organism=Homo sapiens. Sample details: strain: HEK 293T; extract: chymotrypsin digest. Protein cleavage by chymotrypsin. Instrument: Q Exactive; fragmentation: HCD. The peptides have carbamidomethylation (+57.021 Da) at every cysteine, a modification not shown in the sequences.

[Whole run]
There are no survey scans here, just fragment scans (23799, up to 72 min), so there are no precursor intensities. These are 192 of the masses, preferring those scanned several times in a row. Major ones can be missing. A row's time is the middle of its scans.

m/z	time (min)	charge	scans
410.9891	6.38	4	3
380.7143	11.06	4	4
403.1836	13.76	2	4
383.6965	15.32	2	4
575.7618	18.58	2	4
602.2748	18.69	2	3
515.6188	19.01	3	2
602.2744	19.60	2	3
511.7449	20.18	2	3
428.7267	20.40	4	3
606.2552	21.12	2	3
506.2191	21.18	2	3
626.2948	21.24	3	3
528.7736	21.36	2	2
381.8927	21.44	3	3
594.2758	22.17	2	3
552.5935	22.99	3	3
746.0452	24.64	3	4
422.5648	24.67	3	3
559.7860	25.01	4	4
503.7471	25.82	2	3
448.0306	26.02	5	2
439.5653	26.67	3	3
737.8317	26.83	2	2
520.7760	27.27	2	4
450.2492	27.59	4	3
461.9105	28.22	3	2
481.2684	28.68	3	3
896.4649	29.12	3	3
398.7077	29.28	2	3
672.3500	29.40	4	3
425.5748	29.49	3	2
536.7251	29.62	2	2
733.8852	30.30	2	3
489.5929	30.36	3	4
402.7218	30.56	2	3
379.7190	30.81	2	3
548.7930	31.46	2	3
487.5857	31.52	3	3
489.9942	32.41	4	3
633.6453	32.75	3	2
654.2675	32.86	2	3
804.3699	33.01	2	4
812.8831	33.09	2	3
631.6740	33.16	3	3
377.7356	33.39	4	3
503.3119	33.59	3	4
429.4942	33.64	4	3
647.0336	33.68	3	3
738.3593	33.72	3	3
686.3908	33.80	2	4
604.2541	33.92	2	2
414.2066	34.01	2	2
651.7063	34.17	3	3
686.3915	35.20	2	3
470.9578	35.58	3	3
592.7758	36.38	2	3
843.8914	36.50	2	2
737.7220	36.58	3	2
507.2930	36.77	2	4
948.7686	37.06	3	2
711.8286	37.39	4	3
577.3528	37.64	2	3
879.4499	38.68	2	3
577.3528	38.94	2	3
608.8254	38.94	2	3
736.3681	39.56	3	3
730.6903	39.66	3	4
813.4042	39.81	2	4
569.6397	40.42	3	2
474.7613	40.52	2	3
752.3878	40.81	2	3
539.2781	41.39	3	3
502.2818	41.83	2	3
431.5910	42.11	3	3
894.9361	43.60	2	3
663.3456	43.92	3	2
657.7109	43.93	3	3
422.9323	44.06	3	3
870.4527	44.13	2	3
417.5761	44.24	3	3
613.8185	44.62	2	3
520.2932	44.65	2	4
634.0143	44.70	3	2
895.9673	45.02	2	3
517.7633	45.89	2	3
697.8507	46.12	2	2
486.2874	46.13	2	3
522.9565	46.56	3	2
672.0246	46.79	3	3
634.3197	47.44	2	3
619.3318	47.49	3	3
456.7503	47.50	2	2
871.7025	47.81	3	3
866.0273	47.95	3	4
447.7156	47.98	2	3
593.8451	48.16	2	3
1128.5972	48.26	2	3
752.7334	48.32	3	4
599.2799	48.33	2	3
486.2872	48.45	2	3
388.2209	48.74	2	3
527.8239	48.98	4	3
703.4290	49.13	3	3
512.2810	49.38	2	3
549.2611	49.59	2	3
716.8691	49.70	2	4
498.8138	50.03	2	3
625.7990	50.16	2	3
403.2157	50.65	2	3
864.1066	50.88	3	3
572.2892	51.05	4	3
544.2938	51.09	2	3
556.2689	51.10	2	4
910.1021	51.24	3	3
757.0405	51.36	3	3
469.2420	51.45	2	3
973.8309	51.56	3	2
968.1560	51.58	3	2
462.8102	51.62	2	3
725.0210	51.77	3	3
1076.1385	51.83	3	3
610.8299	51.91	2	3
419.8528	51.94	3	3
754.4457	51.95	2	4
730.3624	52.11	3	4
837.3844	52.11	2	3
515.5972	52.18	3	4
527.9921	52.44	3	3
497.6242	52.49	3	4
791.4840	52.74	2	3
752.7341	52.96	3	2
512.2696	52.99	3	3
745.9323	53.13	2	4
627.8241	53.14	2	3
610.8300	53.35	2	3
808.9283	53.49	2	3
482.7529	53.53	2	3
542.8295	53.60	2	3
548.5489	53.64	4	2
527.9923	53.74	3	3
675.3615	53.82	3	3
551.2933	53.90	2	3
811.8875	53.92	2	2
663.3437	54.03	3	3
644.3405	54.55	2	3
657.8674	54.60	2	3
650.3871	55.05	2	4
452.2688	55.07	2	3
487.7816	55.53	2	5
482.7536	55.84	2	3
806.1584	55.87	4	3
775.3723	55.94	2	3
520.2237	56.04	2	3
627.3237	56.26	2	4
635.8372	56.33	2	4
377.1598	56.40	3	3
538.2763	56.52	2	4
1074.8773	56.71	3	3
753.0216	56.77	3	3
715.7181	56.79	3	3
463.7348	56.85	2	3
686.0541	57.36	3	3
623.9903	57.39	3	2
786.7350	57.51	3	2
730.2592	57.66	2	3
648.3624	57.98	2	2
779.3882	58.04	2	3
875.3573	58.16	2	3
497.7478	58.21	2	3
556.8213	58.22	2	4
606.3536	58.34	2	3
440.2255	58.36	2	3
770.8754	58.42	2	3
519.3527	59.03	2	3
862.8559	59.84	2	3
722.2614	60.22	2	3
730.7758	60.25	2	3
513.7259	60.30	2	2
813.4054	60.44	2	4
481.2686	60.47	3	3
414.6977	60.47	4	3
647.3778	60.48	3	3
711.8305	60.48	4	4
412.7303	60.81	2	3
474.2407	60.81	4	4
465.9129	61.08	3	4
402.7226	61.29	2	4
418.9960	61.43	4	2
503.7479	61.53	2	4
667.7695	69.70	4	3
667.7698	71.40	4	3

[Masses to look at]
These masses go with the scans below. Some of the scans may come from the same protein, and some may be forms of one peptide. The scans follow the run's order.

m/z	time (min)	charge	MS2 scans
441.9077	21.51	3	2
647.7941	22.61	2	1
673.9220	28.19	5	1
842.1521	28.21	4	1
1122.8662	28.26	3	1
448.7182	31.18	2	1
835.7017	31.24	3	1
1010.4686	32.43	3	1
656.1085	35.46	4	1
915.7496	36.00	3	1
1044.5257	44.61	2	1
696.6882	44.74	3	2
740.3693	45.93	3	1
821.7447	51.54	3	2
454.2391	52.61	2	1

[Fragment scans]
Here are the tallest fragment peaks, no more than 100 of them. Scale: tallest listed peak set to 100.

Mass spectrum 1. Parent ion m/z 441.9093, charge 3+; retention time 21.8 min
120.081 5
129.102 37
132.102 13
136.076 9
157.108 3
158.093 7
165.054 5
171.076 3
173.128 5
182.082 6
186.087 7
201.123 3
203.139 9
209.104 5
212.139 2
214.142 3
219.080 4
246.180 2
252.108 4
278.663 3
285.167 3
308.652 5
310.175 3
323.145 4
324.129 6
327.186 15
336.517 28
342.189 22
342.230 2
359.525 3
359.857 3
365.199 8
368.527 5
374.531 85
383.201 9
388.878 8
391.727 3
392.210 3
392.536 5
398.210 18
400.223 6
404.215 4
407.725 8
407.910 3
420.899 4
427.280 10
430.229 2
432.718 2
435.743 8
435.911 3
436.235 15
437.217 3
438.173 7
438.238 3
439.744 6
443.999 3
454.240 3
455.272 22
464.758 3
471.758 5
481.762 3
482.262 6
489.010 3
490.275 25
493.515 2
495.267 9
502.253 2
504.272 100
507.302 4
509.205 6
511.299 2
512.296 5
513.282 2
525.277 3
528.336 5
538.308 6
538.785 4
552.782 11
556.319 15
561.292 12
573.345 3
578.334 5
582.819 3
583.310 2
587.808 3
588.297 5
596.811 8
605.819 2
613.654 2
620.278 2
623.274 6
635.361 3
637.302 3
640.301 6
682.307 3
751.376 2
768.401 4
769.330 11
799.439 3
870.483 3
Best match: RQGLTKDAHNAL, 0.99
From: Eukaryotic translation initiation factor 3 subunit C-like protein (EIF3CL, B5ME19) (or a close relative)
Peak assignments:
y1: 132.102
y2: 203.139
b5^2: 278.663
b2: 285.167
internal AHN: 323.145
internal DAH: 324.129
b3: 342.189
b7^2: 400.223
a4: 427.280
b8^2: 435.743
parent-17^3: 436.235
y4-17: 437.217
internal DAHN: 438.173
y4: 454.240
b4: 455.272
b9-18^2: 495.267
b9^2: 504.272
y5: 525.277
b5-18: 538.308
b10-17^2: 552.782
b5: 556.319
b10^2: 561.292
b11-18^2: 587.808
b11-17^2: 588.297
b11^2: 596.811
y6-17: 623.274
y6: 640.301
y7-17: 751.376
y7: 768.401
b7: 799.439
b8: 870.483

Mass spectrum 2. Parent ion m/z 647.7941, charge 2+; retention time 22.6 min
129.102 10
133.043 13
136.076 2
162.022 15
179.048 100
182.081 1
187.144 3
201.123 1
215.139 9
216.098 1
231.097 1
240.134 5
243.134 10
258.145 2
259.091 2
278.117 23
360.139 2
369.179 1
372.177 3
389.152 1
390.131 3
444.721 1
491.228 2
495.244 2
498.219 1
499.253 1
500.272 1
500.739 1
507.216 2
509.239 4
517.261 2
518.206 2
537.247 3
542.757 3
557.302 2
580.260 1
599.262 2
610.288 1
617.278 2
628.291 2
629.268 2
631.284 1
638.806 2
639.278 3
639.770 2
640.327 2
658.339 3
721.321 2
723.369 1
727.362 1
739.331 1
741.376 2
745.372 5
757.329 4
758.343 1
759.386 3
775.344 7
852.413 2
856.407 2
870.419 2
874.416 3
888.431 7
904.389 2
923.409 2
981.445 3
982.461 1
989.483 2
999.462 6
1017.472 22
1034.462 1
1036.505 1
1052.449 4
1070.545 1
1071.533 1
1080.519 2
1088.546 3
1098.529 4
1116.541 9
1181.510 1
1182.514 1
Best match: LEEKGTTEEVC, 0.99
From: Eukaryotic translation initiation factor 3 subunit C-like protein (EIF3CL, B5ME19) (or a close relative)
Peak assignments:
immonium C(cam): 133.043
y1: 179.048
a2: 215.139
internal TE: 231.097
internal EK-18: 240.134
b2: 243.134
internal EK: 258.145
internal EE: 259.091
y2: 278.117
internal TEE: 360.139
b3: 372.177
y3-18: 389.152
b8^2: 444.721
b4: 500.272
b9^2: 509.239
parent-17^2: 639.278
b6-18: 640.327
b6: 658.339
b7-18: 741.376
b7: 759.386
b8-18: 870.419
b8: 888.431
y8: 923.409
a9: 989.483
b9-18: 999.462
b9: 1017.472
y9: 1052.449
a10: 1088.546
b10-18: 1098.529
b10: 1116.541

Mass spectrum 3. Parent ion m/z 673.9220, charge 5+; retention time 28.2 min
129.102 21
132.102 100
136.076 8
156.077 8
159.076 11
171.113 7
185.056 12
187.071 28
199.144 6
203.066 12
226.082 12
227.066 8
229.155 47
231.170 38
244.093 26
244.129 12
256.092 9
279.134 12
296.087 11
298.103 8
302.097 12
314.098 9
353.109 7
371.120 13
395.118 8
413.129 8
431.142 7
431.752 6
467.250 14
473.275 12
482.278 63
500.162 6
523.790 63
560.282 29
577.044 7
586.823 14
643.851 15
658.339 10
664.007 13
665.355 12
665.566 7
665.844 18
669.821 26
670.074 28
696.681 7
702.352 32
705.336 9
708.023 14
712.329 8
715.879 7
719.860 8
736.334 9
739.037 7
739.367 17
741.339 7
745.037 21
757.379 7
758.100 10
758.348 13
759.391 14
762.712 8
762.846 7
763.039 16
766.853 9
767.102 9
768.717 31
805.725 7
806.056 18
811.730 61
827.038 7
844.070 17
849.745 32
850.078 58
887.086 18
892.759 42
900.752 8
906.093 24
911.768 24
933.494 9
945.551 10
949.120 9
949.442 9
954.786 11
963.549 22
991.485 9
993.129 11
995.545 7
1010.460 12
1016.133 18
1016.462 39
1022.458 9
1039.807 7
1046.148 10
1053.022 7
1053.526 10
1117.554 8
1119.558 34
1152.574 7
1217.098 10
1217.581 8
Best match: KAHQRQLTPPEGSSKSEQDQAENEGEDSAVL, 0.99
From: Eukaryotic translation initiation factor 3 subunit C-like protein (EIF3CL, B5ME19) (or a close relative)
Peak assignments:
y1: 132.102
y2: 231.170
internal GED: 302.097
internal EGED: 431.142
b7^2: 431.752
b8-18^2: 473.275
b8^2: 482.278
b11^2: 643.851
b18^3: 664.007
b19^3: 702.352
b13^2: 715.879
b20^3: 745.037
b14^2: 759.391
b21^3: 768.717
b22^3: 811.730
b23^3: 849.745
b23^3 iso1: 850.078
b24^3: 892.759
b25^3: 911.768
b26^3: 954.786
b8: 963.549
b27^3: 993.129
y28^3: 1010.460
b19^2: 1053.022
b19^2 iso1: 1053.526
b21^2: 1152.574
b22^2: 1217.098

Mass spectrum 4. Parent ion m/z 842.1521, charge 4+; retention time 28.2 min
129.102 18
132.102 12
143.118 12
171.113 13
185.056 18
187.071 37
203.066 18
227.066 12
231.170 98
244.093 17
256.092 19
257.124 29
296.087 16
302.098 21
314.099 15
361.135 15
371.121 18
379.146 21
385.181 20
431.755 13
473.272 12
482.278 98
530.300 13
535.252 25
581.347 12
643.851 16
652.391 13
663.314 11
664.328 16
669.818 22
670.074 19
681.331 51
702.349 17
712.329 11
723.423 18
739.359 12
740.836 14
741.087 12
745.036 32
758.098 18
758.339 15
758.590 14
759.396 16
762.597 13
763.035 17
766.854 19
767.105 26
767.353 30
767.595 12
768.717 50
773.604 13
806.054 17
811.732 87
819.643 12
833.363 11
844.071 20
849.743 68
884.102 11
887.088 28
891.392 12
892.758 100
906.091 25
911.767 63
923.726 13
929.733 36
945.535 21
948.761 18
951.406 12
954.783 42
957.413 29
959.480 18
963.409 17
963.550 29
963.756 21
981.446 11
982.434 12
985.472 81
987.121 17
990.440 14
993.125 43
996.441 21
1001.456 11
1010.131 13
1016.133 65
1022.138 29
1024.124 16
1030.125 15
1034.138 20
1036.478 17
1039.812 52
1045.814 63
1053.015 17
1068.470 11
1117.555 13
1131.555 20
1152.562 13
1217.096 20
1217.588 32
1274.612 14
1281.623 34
The same neutral mass as scan 3, in a different charge state and at about the same time. Recurring here: scan 3's b22^3, b23^3, b24^3, b25^3, b26^3, b27^3, y1 and y2.
Best match: KAHQRQLTPPEGSSKSEQDQAENEGEDSAVL, 0.99
From: Eukaryotic translation initiation factor 3 subunit C-like protein (EIF3CL, B5ME19) (or a close relative)
Peak assignments:
y1: 132.102
y2: 231.170
internal GED: 302.098
internal EGSS: 361.135
b7^2: 431.755
b8-18^2: 473.272
b8^2: 482.278
b11^2: 643.851
b19^3: 702.349
b20^3: 745.036
b14^2: 759.396
b21^3: 768.717
b22^3: 811.732
b23^3: 849.743
b24^3: 892.758
b25^3: 911.767
b8-18: 945.535
b26^3: 954.783
b8: 963.550
b27^3: 993.125
b28^3: 1022.138
b29^3: 1045.814
b19^2: 1053.015
b21^2: 1152.562
b22^2: 1217.096
b22^2 iso1: 1217.588

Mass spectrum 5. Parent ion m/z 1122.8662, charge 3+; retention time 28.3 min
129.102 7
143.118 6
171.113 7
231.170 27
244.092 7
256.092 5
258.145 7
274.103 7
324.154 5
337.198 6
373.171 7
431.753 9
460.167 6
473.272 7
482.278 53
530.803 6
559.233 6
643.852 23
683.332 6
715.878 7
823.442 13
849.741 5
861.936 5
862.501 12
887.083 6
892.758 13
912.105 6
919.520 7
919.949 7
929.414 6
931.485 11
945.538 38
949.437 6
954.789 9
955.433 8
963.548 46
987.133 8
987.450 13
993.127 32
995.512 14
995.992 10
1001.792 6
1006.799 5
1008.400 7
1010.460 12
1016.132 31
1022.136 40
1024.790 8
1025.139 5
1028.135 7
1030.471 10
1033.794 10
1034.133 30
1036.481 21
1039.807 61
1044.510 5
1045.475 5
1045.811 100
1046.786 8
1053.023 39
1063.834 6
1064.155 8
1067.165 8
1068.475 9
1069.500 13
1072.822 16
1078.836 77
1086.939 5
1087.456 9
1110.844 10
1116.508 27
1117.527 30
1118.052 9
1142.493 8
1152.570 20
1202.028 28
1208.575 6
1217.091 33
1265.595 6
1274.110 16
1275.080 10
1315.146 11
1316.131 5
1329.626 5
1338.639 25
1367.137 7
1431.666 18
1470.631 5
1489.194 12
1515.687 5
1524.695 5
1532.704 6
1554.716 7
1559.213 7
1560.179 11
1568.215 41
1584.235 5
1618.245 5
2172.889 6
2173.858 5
Best match: KAHQRQLTPPEGSSKSEQDQAENEGEDSAVL as its M+1 isotope, 0.99
From: Eukaryotic translation initiation factor 3 subunit C-like protein (EIF3CL, B5ME19) (or a close relative)
Peak assignments:
y2: 231.170
internal EGS-18: 256.092
internal SAV: 258.145
internal EGS: 274.103
internal PPE: 324.154
b3: 337.198
internal DSAV: 373.171
b7^2: 431.753
internal SEQD: 460.167
b8-18^2: 473.272
b8^2: 482.278
b9^2: 530.803
b11^2: 643.852
b13^2: 715.878
b15^2: 823.442
b7: 862.501
b17^2: 931.485
b8-18: 945.538
b8: 963.548
b18^2: 995.512
b19-17^2: 1044.510
b19^2: 1053.023
b21^2: 1152.570
y23^2: 1202.028
b22-17^2: 1208.575
b22^2: 1217.091
b23-17^2: 1265.595
b23^2: 1274.110
b24-18^2: 1329.626
b24^2: 1338.639
b25^2: 1367.137
b26^2: 1431.666
b28^2: 1532.704
b29-18^2: 1559.213
b29^2: 1568.215

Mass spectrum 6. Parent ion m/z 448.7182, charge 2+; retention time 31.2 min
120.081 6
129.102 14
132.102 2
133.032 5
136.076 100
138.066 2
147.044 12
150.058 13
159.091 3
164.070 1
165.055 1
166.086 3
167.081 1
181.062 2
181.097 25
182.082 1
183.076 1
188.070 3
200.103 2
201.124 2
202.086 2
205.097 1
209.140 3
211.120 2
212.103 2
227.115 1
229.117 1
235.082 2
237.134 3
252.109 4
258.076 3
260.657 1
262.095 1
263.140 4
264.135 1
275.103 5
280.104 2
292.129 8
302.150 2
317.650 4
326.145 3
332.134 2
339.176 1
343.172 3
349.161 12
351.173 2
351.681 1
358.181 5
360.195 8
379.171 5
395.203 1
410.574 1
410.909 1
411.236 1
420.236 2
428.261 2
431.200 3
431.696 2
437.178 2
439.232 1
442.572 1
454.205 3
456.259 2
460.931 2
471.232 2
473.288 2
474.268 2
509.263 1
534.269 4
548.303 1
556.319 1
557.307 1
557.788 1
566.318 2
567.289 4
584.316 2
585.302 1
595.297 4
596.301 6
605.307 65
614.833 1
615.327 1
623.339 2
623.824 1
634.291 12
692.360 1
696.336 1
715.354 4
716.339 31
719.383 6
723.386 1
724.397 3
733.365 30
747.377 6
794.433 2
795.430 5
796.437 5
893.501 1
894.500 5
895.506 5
Best match: YQARDLM, 0.99
From: Eukaryotic translation initiation factor 3 subunit C-like protein (EIF3CL, B5ME19) (or a close relative)
Peak assignments:
immonium Y: 136.076
y1: 150.058
internal QA: 200.103
internal DL-28: 201.124
internal DL: 229.117
y2: 263.140
a2: 264.135
b2-17: 275.103
b2: 292.129
b5^2: 317.650
internal ARD: 343.172
y6-18^2: 358.181
internal ARDL: 456.259
internal QARD: 471.232
y4: 534.269
y5: 605.307
b5: 634.291
y6-18: 715.354
y6-17: 716.339
a6: 719.383
y6: 733.365
b6: 747.377

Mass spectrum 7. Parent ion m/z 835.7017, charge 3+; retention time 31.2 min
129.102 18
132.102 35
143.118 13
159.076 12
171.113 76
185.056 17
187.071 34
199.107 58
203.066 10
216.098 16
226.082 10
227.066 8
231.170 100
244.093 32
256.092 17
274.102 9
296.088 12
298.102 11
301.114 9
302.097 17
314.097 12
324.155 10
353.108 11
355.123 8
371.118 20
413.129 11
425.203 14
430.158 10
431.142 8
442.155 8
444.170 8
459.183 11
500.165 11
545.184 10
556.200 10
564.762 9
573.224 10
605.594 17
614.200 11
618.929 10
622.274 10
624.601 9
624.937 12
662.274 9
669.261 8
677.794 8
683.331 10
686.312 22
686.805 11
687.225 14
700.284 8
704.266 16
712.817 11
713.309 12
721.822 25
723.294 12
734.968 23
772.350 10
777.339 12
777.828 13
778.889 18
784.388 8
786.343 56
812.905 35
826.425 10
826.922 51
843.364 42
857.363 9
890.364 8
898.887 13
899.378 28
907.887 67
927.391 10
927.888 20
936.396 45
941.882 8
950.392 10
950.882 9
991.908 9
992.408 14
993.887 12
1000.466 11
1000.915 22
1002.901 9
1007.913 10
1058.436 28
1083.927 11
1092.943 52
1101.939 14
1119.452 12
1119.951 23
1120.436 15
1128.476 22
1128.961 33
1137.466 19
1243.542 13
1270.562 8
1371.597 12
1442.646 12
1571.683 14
Best match: TPPEGSSKSEQDQAENEGEDSAVL as its M+1 isotope, 0.99
From: Eukaryotic translation initiation factor 3 subunit C-like protein (EIF3CL, B5ME19) (or a close relative)
Peak assignments:
y1: 132.102
internal SA: 159.076
a2: 171.113
internal DS-18: 185.056
internal EG: 187.071
b2: 199.107
internal DS: 203.066
internal QD-28: 216.098
y2: 231.170
internal QD: 244.093
internal EGS-18: 256.092
internal EGS: 274.102
internal NEG: 301.114
internal GED: 302.097
internal PPE: 324.155
b4: 425.203
internal ENEG: 430.158
internal EGED: 431.142
internal DQAE: 444.170
b11^2: 564.762
b12^2: 622.274
b13-17^2: 677.794
b13^2: 686.312
b14-18^2: 712.817
b14-17^2: 713.309
b14^2: 721.822
b15-18^2: 777.339
b15-17^2: 777.828
b8: 784.388
b15^2: 786.343
b16^2: 843.364
b17-18^2: 898.887
b17-17^2: 899.378
b17^2: 907.887
b18-18^2: 927.391
b18-17^2: 927.888
b18^2: 936.396
b19-18^2: 991.908
b19-17^2: 992.408
b10: 1000.466
b19^2: 1000.915
b20^2: 1058.436
b21-18^2: 1092.943
b21^2: 1101.939
b22-17^2: 1128.961
b22^2: 1137.466
b12: 1243.542
b13: 1371.597
b14: 1442.646
b15: 1571.683

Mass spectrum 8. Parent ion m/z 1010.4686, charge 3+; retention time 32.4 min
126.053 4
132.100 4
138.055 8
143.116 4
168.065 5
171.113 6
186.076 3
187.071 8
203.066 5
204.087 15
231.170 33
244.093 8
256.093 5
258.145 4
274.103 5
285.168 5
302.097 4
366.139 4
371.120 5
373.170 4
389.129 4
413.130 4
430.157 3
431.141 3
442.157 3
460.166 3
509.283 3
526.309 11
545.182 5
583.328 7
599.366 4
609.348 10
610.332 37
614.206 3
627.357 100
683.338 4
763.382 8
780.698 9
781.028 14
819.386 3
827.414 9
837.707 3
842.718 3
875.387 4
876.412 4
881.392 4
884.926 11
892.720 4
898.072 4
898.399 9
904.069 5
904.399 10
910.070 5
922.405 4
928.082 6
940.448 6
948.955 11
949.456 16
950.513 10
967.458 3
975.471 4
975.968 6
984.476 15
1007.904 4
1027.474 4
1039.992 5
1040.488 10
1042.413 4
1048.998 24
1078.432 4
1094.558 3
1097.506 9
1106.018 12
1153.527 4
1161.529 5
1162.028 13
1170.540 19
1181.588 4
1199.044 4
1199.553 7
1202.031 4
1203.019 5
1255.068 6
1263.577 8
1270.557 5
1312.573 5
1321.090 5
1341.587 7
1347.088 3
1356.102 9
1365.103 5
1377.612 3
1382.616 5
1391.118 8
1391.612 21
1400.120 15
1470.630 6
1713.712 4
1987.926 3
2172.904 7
Against scan 3, the neutral mass is about 336.19 Da lighter. The peaks in common include that scan's y1 and y2. Moved by the same mass, divided by the ion's charge: scan 3's b8 to 627.357 (b5 here), b19^2 to 884.926 (b16^2 here), b21^2 to 984.476 (b18^2 here), b22^2 to 1048.998 (b19^2 here).
Best match: QRQLTPPEGSSKSEQDQAENEGEDSAVL, 0.99
From: Eukaryotic translation initiation factor 3 subunit C-like protein (EIF3CL, B5ME19) (or a close relative)
Peak assignments:
y1: 132.100
internal AV: 171.113
internal EG: 187.071
internal DS: 203.066
y2: 231.170
internal QD: 244.093
internal EGS-18: 256.093
internal SAV: 258.145
internal EGS: 274.103
b2: 285.168
internal GED: 302.097
internal DSAV: 373.170
internal GEDS: 389.129
internal ENEG: 430.157
internal EGED: 431.141
internal SEQD: 460.166
b4-17: 509.283
b4: 526.309
a5: 599.366
b5-18: 609.348
b5-17: 610.332
b5: 627.357
b14^2: 763.382
b15^2: 827.414
b16-17^2: 876.412
b16^2: 884.926
b17-17^2: 940.448
b17^2: 948.955
b17^2 iso1: 949.456
b8: 950.513
b18-18^2: 975.471
b18-17^2: 975.968
b18^2: 984.476
b19-18^2: 1039.992
b19-17^2: 1040.488
b19^2: 1048.998
b10: 1094.558
b20-17^2: 1097.506
b20^2: 1106.018
b21-18^2: 1161.529
b21-17^2: 1162.028
b21^2: 1170.540
b11: 1181.588
b22^2: 1199.044
b22^2 iso1: 1199.553
y23^2: 1202.031
b23-17^2: 1255.068
b23^2: 1263.577
b24-17^2: 1312.573
b24^2: 1321.090
b25-17^2: 1356.102
b26-18^2: 1391.118
b26-17^2: 1391.612
b26^2: 1400.120

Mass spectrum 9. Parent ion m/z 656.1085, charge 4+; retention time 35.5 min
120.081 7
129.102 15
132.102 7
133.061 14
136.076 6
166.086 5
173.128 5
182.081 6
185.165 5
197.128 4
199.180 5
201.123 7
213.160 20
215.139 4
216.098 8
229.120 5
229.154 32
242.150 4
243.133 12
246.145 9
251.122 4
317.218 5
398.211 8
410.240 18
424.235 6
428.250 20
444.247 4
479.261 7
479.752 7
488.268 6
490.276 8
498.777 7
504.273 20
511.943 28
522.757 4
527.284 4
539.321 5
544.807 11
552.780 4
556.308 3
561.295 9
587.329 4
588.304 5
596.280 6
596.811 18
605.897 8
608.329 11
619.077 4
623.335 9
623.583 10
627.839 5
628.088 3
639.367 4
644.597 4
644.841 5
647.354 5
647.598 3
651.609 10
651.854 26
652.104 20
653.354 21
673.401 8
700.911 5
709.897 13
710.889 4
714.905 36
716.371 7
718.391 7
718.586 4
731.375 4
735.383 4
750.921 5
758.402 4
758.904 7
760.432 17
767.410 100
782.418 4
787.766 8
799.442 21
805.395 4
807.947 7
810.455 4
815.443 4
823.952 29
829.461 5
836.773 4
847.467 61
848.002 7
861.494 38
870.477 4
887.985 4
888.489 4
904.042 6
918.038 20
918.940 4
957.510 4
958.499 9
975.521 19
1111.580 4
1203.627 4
Relative to scan 1, the neutral mass is about 1297.70 Da heavier. Shared peaks include that scan's b7, b8, b9^2, b10^2, b11^2 and y1.
Best match: RQGLTKDAHNALLDIQSSGRAKEL, 0.99
From: Eukaryotic translation initiation factor 3 subunit C-like protein (EIF3CL, B5ME19) (or a close relative)
Peak assignments:
y1: 132.102
internal LT-18: 197.128
internal LD-28: 201.123
internal LT: 215.139
internal QS: 216.098
internal LD: 229.120
internal IQ: 242.150
y2-18: 243.133
b11^3: 398.211
y8^2: 424.235
y9-18^2: 479.261
y9-17^2: 479.752
y9^2: 488.268
b9^2: 504.273
b14^3: 511.943
y10^2: 544.807
b10-17^2: 552.780
b10^2: 561.295
b11-17^2: 588.304
b11^2: 596.811
y17^3: 608.329
b12-17^2: 644.841
parent-18^4: 651.609
parent-17^4: 651.854
parent-17^4 iso1: 652.104
b12^2: 653.354
y6: 673.401
b13^2: 709.897
y14^2: 750.921
b14-18^2: 758.402
b14-17^2: 758.904
y7: 760.432
b14^2: 767.410
b7-17: 782.418
b22^3: 787.766
b7: 799.442
y15^2: 807.947
b15-17^2: 815.443
b15^2: 823.952
y8: 847.467
b8: 870.477
b16^2: 887.985
b16^2 iso1: 888.489
y9-18: 957.510
y9-17: 958.499
y9: 975.521
y11: 1203.627

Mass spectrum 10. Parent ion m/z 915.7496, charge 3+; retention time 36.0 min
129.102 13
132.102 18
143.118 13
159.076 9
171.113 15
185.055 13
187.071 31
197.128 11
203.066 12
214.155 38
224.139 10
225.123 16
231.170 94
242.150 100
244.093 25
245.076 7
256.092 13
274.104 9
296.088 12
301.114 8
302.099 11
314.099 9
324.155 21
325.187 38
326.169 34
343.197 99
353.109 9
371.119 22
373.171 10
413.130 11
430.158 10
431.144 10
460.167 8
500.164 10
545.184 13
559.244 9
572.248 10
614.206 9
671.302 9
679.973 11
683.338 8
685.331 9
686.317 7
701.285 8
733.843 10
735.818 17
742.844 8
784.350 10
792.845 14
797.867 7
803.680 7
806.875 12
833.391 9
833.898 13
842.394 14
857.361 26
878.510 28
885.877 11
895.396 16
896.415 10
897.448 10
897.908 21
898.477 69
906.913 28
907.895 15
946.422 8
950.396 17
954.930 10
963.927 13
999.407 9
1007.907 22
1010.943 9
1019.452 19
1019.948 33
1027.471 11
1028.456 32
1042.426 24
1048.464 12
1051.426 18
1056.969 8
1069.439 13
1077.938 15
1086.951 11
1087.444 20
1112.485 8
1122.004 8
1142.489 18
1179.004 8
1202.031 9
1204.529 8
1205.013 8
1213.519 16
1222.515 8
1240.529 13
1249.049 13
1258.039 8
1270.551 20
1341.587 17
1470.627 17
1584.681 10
Compared with scan 8, this peptide measures about 284.16 Da lighter. Recurring here: scan 8's y1, y2 and y23^2. Moved by the same mass, divided by the ion's charge: scan 8's b4 to 242.150 (b2 here), b5 to 343.197 (b3 here), b15^2 to 685.331 (b13^2 here), b16^2 to 742.844 (b14^2 here), b17^2 to 806.875 (b15^2 here).
Best match: QLTPPEGSSKSEQDQAENEGEDSAVL, 0.99
From: Eukaryotic translation initiation factor 3 subunit C-like protein (EIF3CL, B5ME19) (or a close relative)
Peak assignments:
y1: 132.102
internal AV-28: 143.118
internal SA: 159.076
internal AV: 171.113
internal DS-18: 185.055
internal EG: 187.071
internal DS: 203.066
a2: 214.155
b2-18: 224.139
b2-17: 225.123
y2: 231.170
b2: 242.150
internal QD: 244.093
internal ED: 245.076
internal EGS-18: 256.092
internal EGS: 274.104
internal NEG: 301.114
internal GED: 302.099
internal PPE: 324.155
b3-18: 325.187
b3-17: 326.169
b3: 343.197
internal DSAV: 373.171
internal ENEG: 430.158
internal EGED: 431.144
internal SEQD: 460.167
b13^2: 685.331
b14-18^2: 733.843
b14^2: 742.844
b15-18^2: 797.867
b15^2: 806.875
b16-18^2: 833.391
b16-18^2 iso1: 833.898
b16^2: 842.394
b17-18^2: 897.908
b17^2: 906.913
b18-18^2: 954.930
b19-18^2: 1019.452
b19-17^2: 1019.948
b19^2: 1028.456
b20-17^2: 1048.464
b20^2: 1056.969
b21-18^2: 1112.485
b22^2: 1179.004
y23^2: 1202.031
b23-18^2: 1213.519
b23^2: 1222.515
b24^2: 1258.039

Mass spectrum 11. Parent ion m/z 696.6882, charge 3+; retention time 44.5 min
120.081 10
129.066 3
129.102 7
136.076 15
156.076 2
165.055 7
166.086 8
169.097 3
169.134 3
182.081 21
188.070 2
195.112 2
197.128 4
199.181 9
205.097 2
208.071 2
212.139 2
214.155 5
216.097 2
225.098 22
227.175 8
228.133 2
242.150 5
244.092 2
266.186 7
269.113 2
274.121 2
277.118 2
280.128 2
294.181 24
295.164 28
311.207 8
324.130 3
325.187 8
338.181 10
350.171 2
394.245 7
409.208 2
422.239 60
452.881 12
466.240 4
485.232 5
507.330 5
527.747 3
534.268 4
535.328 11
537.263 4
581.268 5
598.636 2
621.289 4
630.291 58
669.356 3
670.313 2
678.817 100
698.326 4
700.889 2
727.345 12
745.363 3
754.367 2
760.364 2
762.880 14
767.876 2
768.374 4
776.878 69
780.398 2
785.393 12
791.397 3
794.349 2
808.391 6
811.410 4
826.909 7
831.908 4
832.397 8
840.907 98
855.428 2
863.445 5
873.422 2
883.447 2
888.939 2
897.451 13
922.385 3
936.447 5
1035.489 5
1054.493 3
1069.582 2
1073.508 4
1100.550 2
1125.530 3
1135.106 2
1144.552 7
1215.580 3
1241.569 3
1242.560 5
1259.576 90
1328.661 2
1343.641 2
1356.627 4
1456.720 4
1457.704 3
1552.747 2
Best match: SHLQDNIQHADPPVQILY, 0.99
From: Eukaryotic translation initiation factor 3 subunit C-like protein (EIF3CL, B5ME19) (or a close relative)
Peak assignments:
immonium Y: 136.076
internal PV-28: 169.134
y1: 182.081
internal PP: 195.112
internal PV: 197.128
internal IL-28: 199.181
internal LQ-28: 214.155
internal QD-28: 216.097
b2: 225.098
internal IL: 227.175
internal NI: 228.133
internal LQ: 242.150
internal QD: 244.092
internal PPV: 294.181
y2: 295.164
internal HAD: 324.130
internal PVQ: 325.187
b3: 338.181
internal DPPV: 409.208
internal PPVQ: 422.239
b4: 466.240
b9^2: 537.263
b5: 581.268
b11-18^2: 621.289
b11^2: 630.291
b12^2: 678.817
b13^2: 727.345
b14-18^2: 767.876
b14^2: 776.878
a7: 780.398
b7: 808.391
b15-18^2: 831.908
b15-17^2: 832.397
b15^2: 840.907
b16-17^2: 888.939
b16^2: 897.451
b8: 936.447
b9: 1073.508
b10: 1144.552
b11-18: 1241.569
b11: 1259.576
b12: 1356.627
b14: 1552.747

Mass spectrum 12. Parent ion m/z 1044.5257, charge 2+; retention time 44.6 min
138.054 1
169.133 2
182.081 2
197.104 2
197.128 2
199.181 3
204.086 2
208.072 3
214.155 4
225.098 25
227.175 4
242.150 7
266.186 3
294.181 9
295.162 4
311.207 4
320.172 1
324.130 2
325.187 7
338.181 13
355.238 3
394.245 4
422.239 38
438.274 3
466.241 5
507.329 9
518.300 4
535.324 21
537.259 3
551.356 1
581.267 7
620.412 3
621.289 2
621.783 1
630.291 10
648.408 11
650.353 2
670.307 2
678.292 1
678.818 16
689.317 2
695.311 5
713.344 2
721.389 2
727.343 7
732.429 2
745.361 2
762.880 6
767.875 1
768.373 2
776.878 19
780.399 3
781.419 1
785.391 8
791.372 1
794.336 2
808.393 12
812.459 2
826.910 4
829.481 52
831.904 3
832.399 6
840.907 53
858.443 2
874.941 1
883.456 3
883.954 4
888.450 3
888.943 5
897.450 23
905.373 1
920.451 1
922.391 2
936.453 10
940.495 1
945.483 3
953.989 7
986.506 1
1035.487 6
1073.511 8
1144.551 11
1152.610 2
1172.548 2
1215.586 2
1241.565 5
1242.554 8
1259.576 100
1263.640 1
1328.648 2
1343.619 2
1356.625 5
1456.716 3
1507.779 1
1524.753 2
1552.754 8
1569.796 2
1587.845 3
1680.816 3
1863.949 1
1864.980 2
Same neutral mass as scan 11, in a different charge state and at about the same time. The peaks in common include scan 11's b12^2, b13^2, b14, b14^2, b15^2, b16^2, y1 and y2.
Best match: SHLQDNIQHADPPVQILY, 0.99
From: Eukaryotic translation initiation factor 3 subunit C-like protein (EIF3CL, B5ME19) (or a close relative)
Peak assignments:
internal PV-28: 169.133
y1: 182.081
a2: 197.104
internal PV: 197.128
internal IL-28: 199.181
internal LQ-28: 214.155
b2: 225.098
internal IL: 227.175
internal LQ: 242.150
internal PPV: 294.181
y2: 295.162
b3-18: 320.172
internal HAD: 324.130
internal PVQ: 325.187
b3: 338.181
internal PPVQ: 422.239
internal PVQI: 438.274
b4: 466.241
y4-18: 518.300
internal PPVQI: 535.324
b9^2: 537.259
internal PVQIL: 551.356
b5: 581.267
b11-18^2: 621.289
b11-17^2: 621.783
b11^2: 630.291
internal PPVQIL: 648.408
b12-17^2: 670.307
b12^2: 678.818
b6: 695.311
b13^2: 727.343
y6: 732.429
b14-18^2: 767.875
b14-18^2 iso1: 768.373
b14^2: 776.878
a7: 780.399
b7-17: 791.372
b7: 808.393
y7-17: 812.459
y7: 829.481
b15-18^2: 831.904
b15-17^2: 832.399
b15^2: 840.907
b16-18^2: 888.450
b16-17^2: 888.943
b16^2: 897.450
b8: 936.453
b17-17^2: 945.483
b17^2: 953.989
b9: 1073.511
b10: 1144.551
y10: 1152.610
b11-18: 1241.565
b11-17: 1242.554
b11: 1259.576
y11-17: 1263.640
b12: 1356.625
y13: 1507.779
a14: 1524.753
b14: 1552.754
b15: 1680.816
y16: 1863.949

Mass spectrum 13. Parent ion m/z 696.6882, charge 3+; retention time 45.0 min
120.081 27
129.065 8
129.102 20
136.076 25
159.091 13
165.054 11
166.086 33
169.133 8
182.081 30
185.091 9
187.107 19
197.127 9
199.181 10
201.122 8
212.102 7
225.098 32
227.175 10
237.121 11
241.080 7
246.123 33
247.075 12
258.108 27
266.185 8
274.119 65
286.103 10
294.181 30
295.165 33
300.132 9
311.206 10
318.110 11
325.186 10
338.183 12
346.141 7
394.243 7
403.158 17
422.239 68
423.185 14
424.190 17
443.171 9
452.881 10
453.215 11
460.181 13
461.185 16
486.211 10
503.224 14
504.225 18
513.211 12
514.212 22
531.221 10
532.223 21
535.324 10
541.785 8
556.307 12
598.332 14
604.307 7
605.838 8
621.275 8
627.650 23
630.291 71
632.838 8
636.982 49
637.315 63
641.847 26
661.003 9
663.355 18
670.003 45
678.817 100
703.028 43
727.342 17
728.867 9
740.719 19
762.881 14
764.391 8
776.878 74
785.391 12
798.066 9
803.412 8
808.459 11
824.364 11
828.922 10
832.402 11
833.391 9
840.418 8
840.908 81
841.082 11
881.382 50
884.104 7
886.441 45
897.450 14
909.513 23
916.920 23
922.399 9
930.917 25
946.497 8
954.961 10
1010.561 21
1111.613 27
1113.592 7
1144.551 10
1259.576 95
The same precursor as scan 11 and at about the same time. Shared peaks include scan 11's b11^2, b12^2, b13^2, b14^2, b15^2, b16^2, y1 and y2.
Best match: SHLQDNIQHADPPVQILY, 0.99
From: Eukaryotic translation initiation factor 3 subunit C-like protein (EIF3CL, B5ME19) (or a close relative)
Peak assignments:
immonium Y: 136.076
y1: 182.081
b2: 225.098
internal PPV: 294.181
y2: 295.165
internal PVQ: 325.186
b3: 338.183
internal PPVQ: 422.239
internal PPVQI: 535.324
b11^2: 630.291
b12^2: 678.817
b13^2: 727.342
b14^2: 776.878
b15-17^2: 832.402
b15^2: 840.908
b16^2: 897.450
b10: 1144.551
b11: 1259.576

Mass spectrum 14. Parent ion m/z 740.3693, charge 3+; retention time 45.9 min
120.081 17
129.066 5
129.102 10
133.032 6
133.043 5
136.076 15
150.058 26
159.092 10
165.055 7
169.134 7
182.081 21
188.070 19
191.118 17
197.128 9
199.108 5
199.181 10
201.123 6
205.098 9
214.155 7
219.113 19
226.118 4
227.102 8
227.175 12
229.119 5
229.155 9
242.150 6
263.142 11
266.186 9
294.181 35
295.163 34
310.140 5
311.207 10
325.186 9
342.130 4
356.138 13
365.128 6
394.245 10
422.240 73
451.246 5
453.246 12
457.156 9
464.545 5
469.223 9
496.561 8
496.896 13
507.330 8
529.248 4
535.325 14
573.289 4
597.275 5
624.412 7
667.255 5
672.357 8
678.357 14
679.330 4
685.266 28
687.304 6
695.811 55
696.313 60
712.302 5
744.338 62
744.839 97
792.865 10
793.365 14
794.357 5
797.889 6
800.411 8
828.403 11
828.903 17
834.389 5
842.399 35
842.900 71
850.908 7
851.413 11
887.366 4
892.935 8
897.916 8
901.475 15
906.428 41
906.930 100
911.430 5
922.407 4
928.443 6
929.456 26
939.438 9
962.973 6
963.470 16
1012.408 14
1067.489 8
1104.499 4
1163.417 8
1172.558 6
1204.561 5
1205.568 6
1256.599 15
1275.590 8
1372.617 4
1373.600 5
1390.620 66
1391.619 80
Relative to scan 11, this peptide measures about 131.04 Da heavier. Recurring here: that scan's y1 and y2. Moved by the same mass: that scan's b2 to 356.138 (b3 here), b3 to 469.223 (b4 here), b5 to 712.302 (b6 here), b7 to 939.438 (b8 here), b8 to 1067.489 (b9 here).
Best match: MSHLQDNIQHADPPVQILY, 0.99
From: Eukaryotic translation initiation factor 3 subunit C-like protein (EIF3CL, B5ME19) (or a close relative)
Peak assignments:
immonium Y: 136.076
y1: 182.081
internal PPV: 294.181
y2: 295.163
internal DPP: 310.140
internal PVQ: 325.186
b3: 356.138
internal PPVQ: 422.240
b4: 469.223
internal PPVQI: 535.325
b12-17^2: 687.304
b12^2: 695.811
b12^2 iso1: 696.313
b6: 712.302
b13^2: 744.338
b13^2 iso1: 744.839
b14^2: 792.865
b14^2 iso1: 793.365
b15^2: 842.399
b16-17^2: 897.916
b16^2: 906.428
b8-17: 922.407
b8: 939.438
b17^2: 962.973
b9: 1067.489
b10: 1204.561
b10 iso1: 1205.568
b11: 1275.590
b12-18: 1372.617
b12-17: 1373.600
b12: 1390.620
b12 iso1: 1391.619

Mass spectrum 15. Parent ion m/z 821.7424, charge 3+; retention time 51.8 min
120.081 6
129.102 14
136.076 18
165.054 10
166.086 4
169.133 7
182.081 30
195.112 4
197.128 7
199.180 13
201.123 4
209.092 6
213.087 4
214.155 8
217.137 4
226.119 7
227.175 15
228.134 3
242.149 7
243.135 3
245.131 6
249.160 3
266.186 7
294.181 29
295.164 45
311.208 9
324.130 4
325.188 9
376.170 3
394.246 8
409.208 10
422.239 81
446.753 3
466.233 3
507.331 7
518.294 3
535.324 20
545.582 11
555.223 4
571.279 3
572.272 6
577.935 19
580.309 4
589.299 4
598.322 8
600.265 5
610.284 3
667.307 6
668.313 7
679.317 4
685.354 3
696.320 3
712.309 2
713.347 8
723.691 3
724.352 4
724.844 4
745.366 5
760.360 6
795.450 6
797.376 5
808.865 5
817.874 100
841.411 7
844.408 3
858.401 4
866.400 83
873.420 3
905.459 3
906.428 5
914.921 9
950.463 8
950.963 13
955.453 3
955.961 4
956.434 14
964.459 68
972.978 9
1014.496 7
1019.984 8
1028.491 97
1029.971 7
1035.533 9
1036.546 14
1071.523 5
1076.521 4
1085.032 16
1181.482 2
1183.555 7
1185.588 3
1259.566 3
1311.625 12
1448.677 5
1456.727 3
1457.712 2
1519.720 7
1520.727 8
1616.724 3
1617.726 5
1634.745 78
Relative to scan 14, the neutral mass is about 244.12 Da heavier. Shared peaks include that scan's y1 and y2. Moved by the same mass: scan 14's b3 to 600.265 (b5 here), b4 to 713.347 (b6 here), b6 to 956.434 (b8 here), b8 to 1183.555 (b10 here), b9 to 1311.625 (b11 here).
Best match: MLMSHLQDNIQHADPPVQILY, 0.99
From: Eukaryotic translation initiation factor 3 subunit C-like protein (EIF3CL, B5ME19) (or a close relative)
Peak assignments:
immonium Y: 136.076
internal PV-28: 169.133
y1: 182.081
internal PP: 195.112
internal PV: 197.128
internal IL-28: 199.180
internal DP: 213.087
internal LQ-28: 214.155
a2: 217.137
internal IL: 227.175
internal NI: 228.134
internal LQ: 242.149
b2: 245.131
internal PPV: 294.181
y2: 295.164
internal HAD: 324.130
internal PVQ: 325.188
b3: 376.170
internal DPPV: 409.208
internal PPVQ: 422.239
y4-18: 518.294
internal PPVQI: 535.324
a5: 572.272
b5: 600.265
a6: 685.354
b6: 713.347
b12^2: 724.844
b13^2: 760.360
b14-18^2: 808.865
b14^2: 817.874
b7: 841.411
b15^2: 866.400
b16-17^2: 906.428
b16^2: 914.921
b17-18^2: 955.453
b17-17^2: 955.961
b8: 956.434
b17^2: 964.459
b18-17^2: 1019.984
b18^2: 1028.491
y18-18^2: 1035.533
b19-17^2: 1076.521
b19^2: 1085.032
b10: 1183.555
b11: 1311.625
b12: 1448.677
b13: 1519.720
b13 iso1: 1520.727
b14-18: 1616.724
b14-17: 1617.726
b14: 1634.745

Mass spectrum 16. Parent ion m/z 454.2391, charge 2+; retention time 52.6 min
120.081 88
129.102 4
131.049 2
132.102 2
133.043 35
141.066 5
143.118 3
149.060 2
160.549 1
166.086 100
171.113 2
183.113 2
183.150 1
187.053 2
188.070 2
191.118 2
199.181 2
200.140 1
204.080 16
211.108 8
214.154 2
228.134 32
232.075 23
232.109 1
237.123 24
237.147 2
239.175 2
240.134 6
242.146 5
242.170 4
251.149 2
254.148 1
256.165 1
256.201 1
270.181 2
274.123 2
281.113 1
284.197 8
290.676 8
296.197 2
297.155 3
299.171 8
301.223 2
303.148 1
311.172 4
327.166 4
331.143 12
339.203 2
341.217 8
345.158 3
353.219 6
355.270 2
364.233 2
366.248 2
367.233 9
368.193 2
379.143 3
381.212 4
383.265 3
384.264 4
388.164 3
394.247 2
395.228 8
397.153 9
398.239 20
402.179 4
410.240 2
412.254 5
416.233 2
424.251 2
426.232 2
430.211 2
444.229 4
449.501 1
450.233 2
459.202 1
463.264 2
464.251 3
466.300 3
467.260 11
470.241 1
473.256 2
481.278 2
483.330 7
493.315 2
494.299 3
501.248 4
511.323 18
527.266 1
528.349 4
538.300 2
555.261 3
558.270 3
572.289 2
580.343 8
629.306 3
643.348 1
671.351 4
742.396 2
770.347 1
Best match: VQLGICAF, 0.90 or NLIGICAF, 0.10
Different peptides fit this precursor.
From: Eukaryotic translation initiation factor 3 subunit C-like protein (EIF3CL, B5ME19) (or a close relative)
Peak assignments (first sequence):
immonium F: 120.081
immonium C(cam): 133.043
internal LG-28: 143.118
y1: 166.086
internal LG: 171.113
a2: 200.140
internal CA-28: 204.080
b2-17: 211.108
b2: 228.134
internal CA: 232.075
y2: 237.123
internal IC: 274.123
internal LGI: 284.197
internal QLG: 299.171
internal GIC: 331.143
b3: 341.217
internal ICA: 345.158
y3-18: 379.143
b4-17: 381.212
y3: 397.153
b4: 398.239
internal GICA: 402.179
internal QLGI: 412.254
internal LGIC: 444.229
a5: 483.330
b5-18: 493.315
b5-17: 494.299
b5: 511.323
b6: 671.351
b7: 742.396

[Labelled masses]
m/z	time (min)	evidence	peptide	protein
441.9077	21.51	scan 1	RQGLTKDAHNAL	EIF3CL (or a close relative)
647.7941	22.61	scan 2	LEEKGTTEEVC	EIF3CL (or a close relative)
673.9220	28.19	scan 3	KAHQRQLTPPEGSSKSEQDQAENEGEDSAVL	EIF3CL (or a close relative)
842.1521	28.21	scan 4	KAHQRQLTPPEGSSKSEQDQAENEGEDSAVL	EIF3CL (or a close relative)
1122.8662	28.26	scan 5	KAHQRQLTPPEGSSKSEQDQAENEGEDSAVL as its M+1 isotope	EIF3CL (or a close relative)
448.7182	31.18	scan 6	YQARDLM	EIF3CL (or a close relative)
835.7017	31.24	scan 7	TPPEGSSKSEQDQAENEGEDSAVL as its M+1 isotope	EIF3CL (or a close relative)
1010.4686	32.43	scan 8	QRQLTPPEGSSKSEQDQAENEGEDSAVL	EIF3CL (or a close relative)
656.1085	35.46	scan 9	RQGLTKDAHNALLDIQSSGRAKEL	EIF3CL (or a close relative)
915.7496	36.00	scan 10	QLTPPEGSSKSEQDQAENEGEDSAVL	EIF3CL (or a close relative)
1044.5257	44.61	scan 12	SHLQDNIQHADPPVQILY	EIF3CL (or a close relative)
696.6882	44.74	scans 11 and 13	SHLQDNIQHADPPVQILY	EIF3CL (or a close relative)
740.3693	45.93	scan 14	MSHLQDNIQHADPPVQILY	EIF3CL (or a close relative)
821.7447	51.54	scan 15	MLMSHLQDNIQHADPPVQILY	EIF3CL (or a close relative)
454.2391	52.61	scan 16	VQLGICAF	EIF3CL (or a close relative)

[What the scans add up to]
- Scans 1, 2, 3, 4, 5, 6, 7, 8, 9, 10, 11, 12, 13, 14, 15 and 16: 12 peptides of Eukaryotic translation initiation factor 3 subunit C-like protein (EIF3CL, B5ME19). These scans cover residues 491-501, 518-548, 584-610 and 615-646 of its 914 residues. Each could also come from a close relative.